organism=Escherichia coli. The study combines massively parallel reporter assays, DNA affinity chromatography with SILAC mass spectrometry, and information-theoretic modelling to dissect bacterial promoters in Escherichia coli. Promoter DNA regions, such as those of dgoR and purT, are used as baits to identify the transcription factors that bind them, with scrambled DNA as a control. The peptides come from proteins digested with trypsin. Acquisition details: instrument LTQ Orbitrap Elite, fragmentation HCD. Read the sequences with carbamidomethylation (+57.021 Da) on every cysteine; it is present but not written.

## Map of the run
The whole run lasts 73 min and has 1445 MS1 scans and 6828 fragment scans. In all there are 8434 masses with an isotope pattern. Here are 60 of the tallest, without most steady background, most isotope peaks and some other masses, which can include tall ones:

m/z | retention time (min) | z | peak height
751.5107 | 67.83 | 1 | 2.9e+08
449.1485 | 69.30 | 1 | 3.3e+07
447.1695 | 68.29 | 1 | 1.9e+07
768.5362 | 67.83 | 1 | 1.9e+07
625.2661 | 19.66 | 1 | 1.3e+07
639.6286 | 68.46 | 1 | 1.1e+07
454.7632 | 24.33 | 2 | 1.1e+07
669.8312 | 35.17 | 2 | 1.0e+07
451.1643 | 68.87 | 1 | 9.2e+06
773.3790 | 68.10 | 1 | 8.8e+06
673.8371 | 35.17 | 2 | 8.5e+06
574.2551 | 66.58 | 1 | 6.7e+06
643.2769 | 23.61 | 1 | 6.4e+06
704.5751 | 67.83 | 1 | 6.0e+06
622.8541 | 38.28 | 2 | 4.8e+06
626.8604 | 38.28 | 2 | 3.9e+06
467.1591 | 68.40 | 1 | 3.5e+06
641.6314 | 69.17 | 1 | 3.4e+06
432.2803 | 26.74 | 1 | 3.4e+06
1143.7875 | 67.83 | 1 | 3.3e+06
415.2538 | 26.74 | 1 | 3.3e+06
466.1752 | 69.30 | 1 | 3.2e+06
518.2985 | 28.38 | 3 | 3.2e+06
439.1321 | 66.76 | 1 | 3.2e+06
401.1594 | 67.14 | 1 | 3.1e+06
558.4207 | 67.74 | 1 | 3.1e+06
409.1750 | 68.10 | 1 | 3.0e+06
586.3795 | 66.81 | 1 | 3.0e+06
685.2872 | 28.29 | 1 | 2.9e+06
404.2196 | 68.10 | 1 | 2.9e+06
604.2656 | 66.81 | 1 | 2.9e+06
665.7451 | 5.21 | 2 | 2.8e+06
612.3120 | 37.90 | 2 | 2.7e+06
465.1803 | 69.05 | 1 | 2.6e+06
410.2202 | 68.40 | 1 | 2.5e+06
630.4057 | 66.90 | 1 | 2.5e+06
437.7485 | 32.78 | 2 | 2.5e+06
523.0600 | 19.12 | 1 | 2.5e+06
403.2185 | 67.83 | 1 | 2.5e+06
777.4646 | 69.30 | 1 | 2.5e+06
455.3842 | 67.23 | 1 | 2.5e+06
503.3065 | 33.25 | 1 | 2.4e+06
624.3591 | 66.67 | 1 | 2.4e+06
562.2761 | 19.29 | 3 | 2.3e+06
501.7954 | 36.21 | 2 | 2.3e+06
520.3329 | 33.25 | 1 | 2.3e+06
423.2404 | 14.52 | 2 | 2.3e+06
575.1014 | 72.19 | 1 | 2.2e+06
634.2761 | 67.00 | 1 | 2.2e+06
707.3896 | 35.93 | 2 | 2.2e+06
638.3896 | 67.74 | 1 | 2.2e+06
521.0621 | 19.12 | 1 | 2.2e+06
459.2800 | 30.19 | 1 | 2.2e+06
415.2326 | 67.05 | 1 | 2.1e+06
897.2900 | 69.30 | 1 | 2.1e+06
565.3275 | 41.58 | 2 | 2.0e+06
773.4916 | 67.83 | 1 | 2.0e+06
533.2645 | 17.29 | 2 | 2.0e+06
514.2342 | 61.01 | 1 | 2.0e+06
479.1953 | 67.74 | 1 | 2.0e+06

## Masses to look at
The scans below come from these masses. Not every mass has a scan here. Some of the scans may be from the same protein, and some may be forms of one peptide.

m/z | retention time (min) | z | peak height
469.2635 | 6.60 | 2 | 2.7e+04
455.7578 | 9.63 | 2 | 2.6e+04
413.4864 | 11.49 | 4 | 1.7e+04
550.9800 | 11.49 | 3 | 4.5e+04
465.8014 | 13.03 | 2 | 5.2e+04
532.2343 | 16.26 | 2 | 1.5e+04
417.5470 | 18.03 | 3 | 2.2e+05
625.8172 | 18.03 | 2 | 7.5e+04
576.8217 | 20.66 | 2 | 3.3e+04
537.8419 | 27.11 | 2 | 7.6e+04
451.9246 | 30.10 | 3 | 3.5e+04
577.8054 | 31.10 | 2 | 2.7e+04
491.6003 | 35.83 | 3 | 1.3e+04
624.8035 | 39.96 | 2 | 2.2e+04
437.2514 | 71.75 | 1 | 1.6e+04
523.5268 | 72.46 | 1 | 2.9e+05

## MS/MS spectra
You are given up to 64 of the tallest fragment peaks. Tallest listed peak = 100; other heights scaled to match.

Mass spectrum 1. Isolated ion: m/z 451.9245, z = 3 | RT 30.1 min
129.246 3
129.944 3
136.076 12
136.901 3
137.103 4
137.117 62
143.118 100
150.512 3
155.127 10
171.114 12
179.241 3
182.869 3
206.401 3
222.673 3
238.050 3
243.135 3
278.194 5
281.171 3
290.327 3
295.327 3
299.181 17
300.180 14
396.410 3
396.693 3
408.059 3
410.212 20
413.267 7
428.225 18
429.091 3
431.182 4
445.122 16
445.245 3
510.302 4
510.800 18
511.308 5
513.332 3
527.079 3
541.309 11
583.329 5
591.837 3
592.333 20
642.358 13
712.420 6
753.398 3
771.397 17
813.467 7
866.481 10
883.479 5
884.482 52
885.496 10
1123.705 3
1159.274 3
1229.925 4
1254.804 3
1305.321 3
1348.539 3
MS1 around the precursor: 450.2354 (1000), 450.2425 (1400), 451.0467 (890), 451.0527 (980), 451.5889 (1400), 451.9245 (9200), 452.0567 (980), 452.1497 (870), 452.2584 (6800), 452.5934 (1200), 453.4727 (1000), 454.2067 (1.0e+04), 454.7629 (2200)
Assigned peaks:
| m/z | ion |
|---|---|
| 155.127 | y1 |
| 299.181 | y3 |
| 428.225 | y4 |
| 541.309 | y5 |
| 642.358 | y6 |
| 771.397 | y7 |
| 884.482 | y8 |
| 510.800 | y9^2 |
| 592.333 | y10^2 |
| 171.114 | b2 |
| 712.420 | b6 |
| 813.467 | b7 |
| 137.117 | y1-H2O |
| 281.171 | y3-H2O |
| 410.212 | y4-H2O |
| 753.398 | y7-H2O |
| 866.481 | y8-H2O |
| 583.329 | y10-H2O^2 |
| 143.118 | a2 |
| 243.135 | internal LE |
| 300.180 | internal YK[+8.0142] |
| 413.267 | internal IYK[+8.0142] |
| 136.076 | imm. Y |
| 511.308 | y9^2 isotope |
| 885.496 | y8 isotope |
Proposed peptides:
  GIYK[+8.0142]LETIEGSK[+8.0142], secure, 99%
From: Pyruvate dehydrogenase E1 component (aceE, P0AFG9)

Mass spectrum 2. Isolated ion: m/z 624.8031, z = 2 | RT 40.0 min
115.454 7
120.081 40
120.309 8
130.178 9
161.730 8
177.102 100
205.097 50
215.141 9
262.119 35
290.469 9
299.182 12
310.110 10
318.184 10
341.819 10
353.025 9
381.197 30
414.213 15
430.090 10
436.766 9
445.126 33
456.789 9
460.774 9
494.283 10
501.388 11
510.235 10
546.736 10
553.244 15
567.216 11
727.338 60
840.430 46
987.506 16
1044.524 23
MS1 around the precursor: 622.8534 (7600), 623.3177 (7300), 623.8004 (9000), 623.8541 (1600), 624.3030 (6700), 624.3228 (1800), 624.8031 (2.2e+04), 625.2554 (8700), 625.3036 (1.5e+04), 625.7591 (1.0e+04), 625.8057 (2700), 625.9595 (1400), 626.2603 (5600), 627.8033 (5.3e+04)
Assigned peaks:
| m/z | ion |
|---|---|
| 299.182 | y3 |
| 414.213 | y4 |
| 727.338 | y7 |
| 840.430 | y8 |
| 987.506 | y9 |
| 1044.524 | y10 |
| 205.097 | b2 |
| 262.119 | b3 |
| 177.102 | a2 |
| 215.141 | internal IT |
| 318.184 | internal GFI |
| 120.081 | imm. F |
Proposed peptides:
  GFGFITPDDGSK[+8.0142], secure, 99%
From: Cold shock protein CspA (cspA, P0A9Y1) (or a close relative)

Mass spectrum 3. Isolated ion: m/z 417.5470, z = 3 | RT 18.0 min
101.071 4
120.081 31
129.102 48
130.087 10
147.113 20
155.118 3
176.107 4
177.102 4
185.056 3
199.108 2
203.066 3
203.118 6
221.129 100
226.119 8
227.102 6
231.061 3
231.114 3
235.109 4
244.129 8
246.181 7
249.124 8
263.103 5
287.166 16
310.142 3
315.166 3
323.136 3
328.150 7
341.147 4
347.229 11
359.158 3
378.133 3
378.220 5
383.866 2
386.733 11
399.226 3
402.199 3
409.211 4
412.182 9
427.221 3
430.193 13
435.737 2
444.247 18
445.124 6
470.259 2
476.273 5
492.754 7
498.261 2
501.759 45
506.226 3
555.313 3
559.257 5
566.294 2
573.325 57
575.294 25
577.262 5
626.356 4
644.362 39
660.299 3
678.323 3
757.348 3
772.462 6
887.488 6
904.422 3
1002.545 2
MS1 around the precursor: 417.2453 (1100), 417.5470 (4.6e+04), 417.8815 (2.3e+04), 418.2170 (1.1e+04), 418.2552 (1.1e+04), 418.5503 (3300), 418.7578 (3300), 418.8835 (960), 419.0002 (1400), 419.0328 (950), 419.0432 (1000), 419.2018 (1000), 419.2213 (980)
Assigned peaks:
| m/z | ion |
|---|---|
| 147.113 | y1 |
| 246.181 | y2 |
| 347.229 | y3 |
| 476.273 | y4 |
| 573.325 | y5 |
| 287.166 | y5^2 |
| 644.362 | y6 |
| 772.462 | y7 |
| 386.733 | y7^2 |
| 887.488 | y8 |
| 444.247 | y8^2 |
| 501.759 | y9^2 |
| 575.294 | y10^2 |
| 383.866 | y10^3 |
| 249.124 | b2 |
| 129.102 | y1-H2O |
| 130.087 | y1-NH3 |
| 555.313 | y5-H2O |
| 626.356 | y6-H2O |
| 378.220 | y7-NH3^2 |
| 435.737 | y8-NH3^2 |
| 492.754 | y9-H2O^2 |
| 566.294 | y10-H2O^2 |
| 231.114 | b2-H2O |
| 660.299 | b6-H2O |
| 757.348 | b7-H2O |
| 221.129 | a2 |
| 199.108 | internal PE-CO |
| 203.066 | internal DD-CO |
| 227.102 | internal PE |
| 231.061 | internal DD |
| 235.109 | internal FD-CO |
| 244.129 | internal DK |
| 263.103 | internal FD |
| 310.142 | internal PET-H2O |
| 315.166 | internal DKA |
| 328.150 | internal PET |
| 359.158 | internal DDK |
| 378.133 | internal FDD |
| 427.221 | internal PETV |
| 430.193 | internal DDKA |
| 506.226 | internal FDDK |
| 120.081 | imm. F |
Proposed peptides:
  TFDDKAPETVK, secure, 99%
From: Peptidyl-prolyl cis-trans isomerase B (ppiB, P23869)

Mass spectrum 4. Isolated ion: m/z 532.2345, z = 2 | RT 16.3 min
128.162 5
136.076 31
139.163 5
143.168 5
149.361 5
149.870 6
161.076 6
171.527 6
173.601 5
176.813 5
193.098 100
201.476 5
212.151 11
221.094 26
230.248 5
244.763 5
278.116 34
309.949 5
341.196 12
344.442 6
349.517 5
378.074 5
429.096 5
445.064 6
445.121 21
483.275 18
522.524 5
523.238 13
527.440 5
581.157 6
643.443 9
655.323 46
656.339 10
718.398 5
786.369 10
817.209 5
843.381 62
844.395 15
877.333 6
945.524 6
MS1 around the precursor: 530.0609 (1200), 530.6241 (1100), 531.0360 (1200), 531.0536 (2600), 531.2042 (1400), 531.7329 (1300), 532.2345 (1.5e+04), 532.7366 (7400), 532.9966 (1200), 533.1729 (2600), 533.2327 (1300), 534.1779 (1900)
Assigned peaks:
| m/z | ion |
|---|---|
| 212.151 | y2 |
| 341.196 | y3 |
| 483.275 | y5 |
| 655.323 | y7 |
| 786.369 | y8 |
| 843.381 | y9 |
| 221.094 | b2 |
| 278.116 | b3 |
| 193.098 | a2 |
| 523.238 | precursor-H2O^2 |
| 136.076 | imm. Y |
| 844.395 | y9 isotope |
Proposed peptides:
  GYGMGDAAEGK[+8.0142], secure, 99%
From: Pyruvate dehydrogenase E1 component (aceE, P0AFG9)

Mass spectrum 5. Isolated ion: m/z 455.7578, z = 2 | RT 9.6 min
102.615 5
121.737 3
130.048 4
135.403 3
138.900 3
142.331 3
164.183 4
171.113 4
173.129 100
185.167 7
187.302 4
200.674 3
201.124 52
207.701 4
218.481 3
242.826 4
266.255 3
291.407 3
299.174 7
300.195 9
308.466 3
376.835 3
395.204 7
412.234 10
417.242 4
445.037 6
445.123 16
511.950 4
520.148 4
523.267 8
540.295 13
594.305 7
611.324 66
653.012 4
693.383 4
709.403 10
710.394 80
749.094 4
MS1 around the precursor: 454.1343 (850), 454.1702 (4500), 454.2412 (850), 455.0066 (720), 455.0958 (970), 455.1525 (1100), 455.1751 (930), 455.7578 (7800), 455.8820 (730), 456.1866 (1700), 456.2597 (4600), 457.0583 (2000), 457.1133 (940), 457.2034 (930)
Assigned peaks:
| m/z | ion |
|---|---|
| 412.234 | y3 |
| 540.295 | y4 |
| 611.324 | y5 |
| 710.394 | y6 |
| 201.124 | b2 |
| 300.195 | b3 |
| 395.204 | y3-NH3 |
| 523.267 | y4-NH3 |
| 594.305 | y5-NH3 |
| 693.383 | y6-NH3 |
| 173.129 | a2 |
| 171.113 | internal VA |
| 299.174 | internal VAQ |
Proposed peptides:
  SLVAQQEK[+8.0142], secure, 99%
From: Thiol:disulfide interchange protein DsbA (dsbA, P0AEG5)

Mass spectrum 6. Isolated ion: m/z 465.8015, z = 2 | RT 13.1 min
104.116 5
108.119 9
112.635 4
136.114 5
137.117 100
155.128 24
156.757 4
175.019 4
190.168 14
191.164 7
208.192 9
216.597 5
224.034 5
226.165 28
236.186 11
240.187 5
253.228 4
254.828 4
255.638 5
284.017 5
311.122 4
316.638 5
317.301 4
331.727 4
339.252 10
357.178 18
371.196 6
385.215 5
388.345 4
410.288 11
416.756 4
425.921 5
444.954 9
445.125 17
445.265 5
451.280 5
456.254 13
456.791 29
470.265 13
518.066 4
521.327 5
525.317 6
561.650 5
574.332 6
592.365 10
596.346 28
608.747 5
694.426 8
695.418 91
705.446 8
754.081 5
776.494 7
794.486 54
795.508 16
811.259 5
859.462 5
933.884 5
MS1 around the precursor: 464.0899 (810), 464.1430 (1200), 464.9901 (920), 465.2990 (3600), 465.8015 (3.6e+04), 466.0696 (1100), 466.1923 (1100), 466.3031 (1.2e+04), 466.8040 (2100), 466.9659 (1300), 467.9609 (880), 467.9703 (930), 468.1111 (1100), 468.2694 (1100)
Assigned peaks:
| m/z | ion |
|---|---|
| 155.128 | y1 |
| 226.165 | y2 |
| 339.252 | y3 |
| 410.288 | y4 |
| 525.317 | y5 |
| 596.346 | y6 |
| 695.418 | y7 |
| 794.486 | y8 |
| 236.186 | b2 |
| 521.327 | b5 |
| 592.365 | b6 |
| 705.446 | b7 |
| 776.494 | b8 |
| 137.117 | y1-H2O |
| 574.332 | b6-H2O |
| 208.192 | a2 |
| 456.791 | precursor-H2O^2 |
| 357.178 | internal VADA |
| 371.196 | internal ADAI |
| 385.215 | internal VVAD |
Proposed peptides:
  K[+8.0142]VVADAIAK[+8.0142], secure, 99%
From: Pyruvate dehydrogenase E1 component (aceE, P0AFG9)

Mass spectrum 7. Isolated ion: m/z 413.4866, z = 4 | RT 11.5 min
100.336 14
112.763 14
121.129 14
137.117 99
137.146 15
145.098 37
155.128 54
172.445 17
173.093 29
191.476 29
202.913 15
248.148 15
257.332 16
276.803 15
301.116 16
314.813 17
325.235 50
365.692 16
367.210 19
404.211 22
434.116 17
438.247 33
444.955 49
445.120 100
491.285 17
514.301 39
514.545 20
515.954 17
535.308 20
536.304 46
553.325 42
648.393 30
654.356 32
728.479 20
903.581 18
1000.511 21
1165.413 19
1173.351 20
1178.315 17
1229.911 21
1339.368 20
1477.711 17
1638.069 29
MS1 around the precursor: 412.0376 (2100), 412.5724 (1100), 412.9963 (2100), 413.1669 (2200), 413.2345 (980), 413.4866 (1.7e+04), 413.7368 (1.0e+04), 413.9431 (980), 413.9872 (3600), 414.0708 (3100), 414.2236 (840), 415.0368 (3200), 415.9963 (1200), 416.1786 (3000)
Assigned peaks:
| m/z | ion |
|---|---|
| 155.128 | y1 |
| 325.235 | y3 |
| 553.325 | y5 |
| 173.093 | b2 |
| 438.247 | b4 |
| 535.308 | b5 |
| 648.393 | b6 |
| 514.301 | b9^2 |
| 137.117 | y1-H2O |
| 536.304 | y5-NH3 |
| 145.098 | a2 |
| 367.210 | internal TK[+8.0142]E |
Proposed peptides:
  ATK[+8.0142]EPIK[+8.0142]NEANNGLK[+8.0142], secure, 99%
From: Peptidyl-prolyl cis-trans isomerase B (ppiB, P23869)

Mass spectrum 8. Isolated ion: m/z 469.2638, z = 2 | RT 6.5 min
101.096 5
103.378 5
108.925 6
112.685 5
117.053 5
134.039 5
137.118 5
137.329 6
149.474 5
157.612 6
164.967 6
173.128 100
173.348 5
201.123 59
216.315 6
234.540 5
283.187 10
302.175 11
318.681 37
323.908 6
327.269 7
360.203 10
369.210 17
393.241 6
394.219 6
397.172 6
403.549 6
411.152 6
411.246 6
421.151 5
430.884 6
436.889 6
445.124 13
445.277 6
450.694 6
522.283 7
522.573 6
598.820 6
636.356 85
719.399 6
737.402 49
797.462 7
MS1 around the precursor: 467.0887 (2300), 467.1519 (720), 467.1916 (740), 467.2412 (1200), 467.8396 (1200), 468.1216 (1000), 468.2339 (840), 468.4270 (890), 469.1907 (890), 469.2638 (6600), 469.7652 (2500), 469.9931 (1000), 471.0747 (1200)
Assigned peaks:
| m/z | ion |
|---|---|
| 283.187 | y2 |
| 411.246 | y3 |
| 636.356 | y5 |
| 318.681 | y5^2 |
| 737.402 | y6 |
| 369.210 | y6^2 |
| 201.123 | b2 |
| 302.175 | b3 |
| 137.118 | y1-H2O |
| 393.241 | y3-H2O |
| 394.219 | y3-NH3 |
| 522.283 | y4-NH3 |
| 719.399 | y6-H2O |
| 360.203 | y6-H2O^2 |
| 173.128 | a2 |
Proposed peptides:
  SLTPQQQK[+8.0142], secure, 98%
From: Phosphate starvation-inducible protein PsiF (psiF, P0AFM4)

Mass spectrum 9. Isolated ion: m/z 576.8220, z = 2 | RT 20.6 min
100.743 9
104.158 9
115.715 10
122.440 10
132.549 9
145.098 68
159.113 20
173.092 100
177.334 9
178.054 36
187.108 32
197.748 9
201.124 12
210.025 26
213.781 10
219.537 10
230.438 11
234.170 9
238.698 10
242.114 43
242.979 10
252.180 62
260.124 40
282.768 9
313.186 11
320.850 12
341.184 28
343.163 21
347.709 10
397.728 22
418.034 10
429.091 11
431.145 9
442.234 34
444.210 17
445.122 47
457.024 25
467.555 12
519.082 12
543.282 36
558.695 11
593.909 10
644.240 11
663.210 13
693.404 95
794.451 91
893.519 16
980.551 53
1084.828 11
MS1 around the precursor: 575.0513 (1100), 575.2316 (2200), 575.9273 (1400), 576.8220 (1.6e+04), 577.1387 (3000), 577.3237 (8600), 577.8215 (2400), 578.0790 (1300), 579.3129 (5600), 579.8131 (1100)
Assigned peaks:
| m/z | ion |
|---|---|
| 252.180 | y2 |
| 693.404 | y7 |
| 794.451 | y8 |
| 397.728 | y8^2 |
| 893.519 | y9 |
| 980.551 | y10 |
| 173.092 | b2 |
| 260.124 | b3 |
| 234.170 | y2-H2O |
| 242.114 | b3-H2O |
| 341.184 | b4-H2O |
| 442.234 | b5-H2O |
| 145.098 | a2 |
| 159.113 | internal SV-CO |
| 187.108 | internal SV |
| 201.124 | internal VT |
| 343.163 | internal PSSA |
Proposed peptides:
  TASVTPSSAVPK[+8.0142], probable, 90%
From: Uncharacterized lipoprotein YgeR (ygeR, Q46798)

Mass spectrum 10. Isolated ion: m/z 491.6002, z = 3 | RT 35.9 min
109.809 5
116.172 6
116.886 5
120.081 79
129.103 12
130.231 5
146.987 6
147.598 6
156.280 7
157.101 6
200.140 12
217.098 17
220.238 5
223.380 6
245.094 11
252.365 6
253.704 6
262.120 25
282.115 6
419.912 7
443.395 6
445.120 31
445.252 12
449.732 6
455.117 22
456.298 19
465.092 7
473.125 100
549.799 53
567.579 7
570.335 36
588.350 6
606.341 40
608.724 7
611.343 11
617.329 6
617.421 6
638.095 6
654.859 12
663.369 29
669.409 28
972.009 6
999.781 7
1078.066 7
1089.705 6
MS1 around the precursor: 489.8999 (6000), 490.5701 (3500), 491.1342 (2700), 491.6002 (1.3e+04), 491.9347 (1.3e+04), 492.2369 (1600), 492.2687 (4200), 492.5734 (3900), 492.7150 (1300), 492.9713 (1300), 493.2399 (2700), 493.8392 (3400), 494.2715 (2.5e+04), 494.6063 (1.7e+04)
Assigned peaks:
| m/z | ion |
|---|---|
| 456.298 | y4 |
| 570.335 | y5 |
| 669.409 | y6 |
| 549.799 | y10^2 |
| 606.341 | y11^2 |
| 663.369 | y12^2 |
| 262.120 | b2 |
| 654.859 | y12-NH3^2 |
| 245.094 | b2-NH3 |
| 120.081 | imm. F |
Proposed peptides:
  FNIDADKVNPRLA, secure, 99%
From: Pyruvate dehydrogenase E1 component (aceE, P0AFG9)

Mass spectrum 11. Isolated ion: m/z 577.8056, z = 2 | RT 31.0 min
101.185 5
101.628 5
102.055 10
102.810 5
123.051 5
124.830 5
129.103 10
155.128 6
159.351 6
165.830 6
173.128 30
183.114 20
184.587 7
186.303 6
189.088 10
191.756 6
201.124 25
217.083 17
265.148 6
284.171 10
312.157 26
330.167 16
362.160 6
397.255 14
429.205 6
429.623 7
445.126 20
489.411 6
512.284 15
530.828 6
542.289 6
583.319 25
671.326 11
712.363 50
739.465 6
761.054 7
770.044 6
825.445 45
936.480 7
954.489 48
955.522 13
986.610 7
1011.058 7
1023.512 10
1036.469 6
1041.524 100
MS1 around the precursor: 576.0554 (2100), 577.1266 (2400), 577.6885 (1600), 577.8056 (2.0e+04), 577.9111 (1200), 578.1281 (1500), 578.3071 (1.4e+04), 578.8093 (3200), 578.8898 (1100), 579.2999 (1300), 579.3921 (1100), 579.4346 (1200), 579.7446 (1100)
Assigned peaks:
| m/z | ion |
|---|---|
| 155.128 | y1 |
| 284.171 | y2 |
| 397.255 | y3 |
| 512.284 | y4 |
| 583.319 | y5 |
| 712.363 | y6 |
| 825.445 | y7 |
| 954.489 | y8 |
| 1041.524 | y9 |
| 201.124 | b2 |
| 330.167 | b3 |
| 936.480 | y8-H2O |
| 1023.512 | y9-H2O |
| 183.114 | b2-H2O |
| 312.157 | b3-H2O |
| 173.128 | a2 |
| 189.088 | internal SE-CO |
| 217.083 | internal SE |
| 429.205 | internal IEAD |
| 102.055 | imm. E |
Proposed peptides:
  ISEIEADLEK[+8.0142], secure, 99%
From: UPF0325 protein YaeH (yaeH, P62769)

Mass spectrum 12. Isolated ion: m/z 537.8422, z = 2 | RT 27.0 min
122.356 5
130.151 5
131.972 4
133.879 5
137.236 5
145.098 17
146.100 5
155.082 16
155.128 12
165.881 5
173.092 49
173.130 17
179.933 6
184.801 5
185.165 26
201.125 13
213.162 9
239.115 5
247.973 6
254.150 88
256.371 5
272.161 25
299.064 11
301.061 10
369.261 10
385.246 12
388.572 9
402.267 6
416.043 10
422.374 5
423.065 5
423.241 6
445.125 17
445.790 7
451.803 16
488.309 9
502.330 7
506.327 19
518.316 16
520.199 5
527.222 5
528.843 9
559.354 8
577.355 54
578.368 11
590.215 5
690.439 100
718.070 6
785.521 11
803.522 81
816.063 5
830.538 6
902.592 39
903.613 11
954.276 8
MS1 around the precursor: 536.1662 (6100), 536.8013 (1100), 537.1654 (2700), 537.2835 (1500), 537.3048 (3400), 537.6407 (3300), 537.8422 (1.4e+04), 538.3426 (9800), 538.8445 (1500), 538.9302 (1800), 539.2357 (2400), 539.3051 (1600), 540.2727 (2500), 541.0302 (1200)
Assigned peaks:
| m/z | ion |
|---|---|
| 155.128 | y1 |
| 369.261 | y3 |
| 506.327 | y4 |
| 577.355 | y5 |
| 690.439 | y6 |
| 803.522 | y7 |
| 402.267 | y7^2 |
| 902.592 | y8 |
| 451.803 | y8^2 |
| 502.330 | y9^2 |
| 173.092 | b2 |
| 272.161 | b3 |
| 385.246 | b4 |
| 488.309 | y4-H2O |
| 559.354 | y5-H2O |
| 785.521 | y7-H2O |
| 155.082 | b2-H2O |
| 254.150 | b3-H2O |
| 145.098 | a2 |
| 528.843 | precursor-H2O^2 |
| 173.130 | internal TV-CO |
| 185.165 | internal VI-CO |
| 201.125 | internal TV |
| 213.162 | internal VI |
| 239.115 | internal HT |
| 423.241 | internal LAHT |
| 146.100 | a2 isotope |
| 578.368 | y5 isotope |
Proposed peptides:
  ATVILAHTIK[+8.0142], secure, 99%
From: Pyruvate dehydrogenase E1 component (aceE, P0AFG9)

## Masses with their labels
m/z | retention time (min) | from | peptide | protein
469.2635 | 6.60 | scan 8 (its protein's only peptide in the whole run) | SLTPQQQK[+8.0142] | psiF (rests on one peptide)
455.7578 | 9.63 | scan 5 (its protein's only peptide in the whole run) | SLVAQQEK[+8.0142] | dsbA (rests on one peptide)
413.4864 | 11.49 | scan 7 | ATK[+8.0142]EPIK[+8.0142]NEANNGLK[+8.0142] | ppiB
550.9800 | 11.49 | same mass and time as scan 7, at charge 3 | ATK[+8.0142]EPIK[+8.0142]NEANNGLK[+8.0142] | ppiB
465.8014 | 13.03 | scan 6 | K[+8.0142]VVADAIAK[+8.0142] | aceE
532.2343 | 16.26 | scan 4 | GYGMGDAAEGK[+8.0142] | aceE
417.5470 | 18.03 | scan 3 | TFDDKAPETVK | ppiB
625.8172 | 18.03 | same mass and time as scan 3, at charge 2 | TFDDKAPETVK | ppiB
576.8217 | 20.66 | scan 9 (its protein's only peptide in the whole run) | TASVTPSSAVPK[+8.0142] | ygeR (rests on one peptide)
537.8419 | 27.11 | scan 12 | ATVILAHTIK[+8.0142] | aceE
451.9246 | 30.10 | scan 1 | GIYK[+8.0142]LETIEGSK[+8.0142] | aceE
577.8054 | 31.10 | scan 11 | ISEIEADLEK[+8.0142] | yaeH
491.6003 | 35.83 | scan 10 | FNIDADKVNPRLA | aceE
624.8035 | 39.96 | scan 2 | GFGFITPDDGSK[+8.0142] | cspA (or a close relative)
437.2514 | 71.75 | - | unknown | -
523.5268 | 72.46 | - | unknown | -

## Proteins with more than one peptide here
- Scans 1, 4, 6, 10 and 12: 5 peptides of Pyruvate dehydrogenase E1 component (aceE, P0AFG9). These scans cover residues 384-404, 713-724 and 866-887 of its 887 residues.
- Scans 3 and 7: 2 peptides of Peptidyl-prolyl cis-trans isomerase B (ppiB, P23869). These scans cover residues 15-25 and 63-77 of its 164 residues.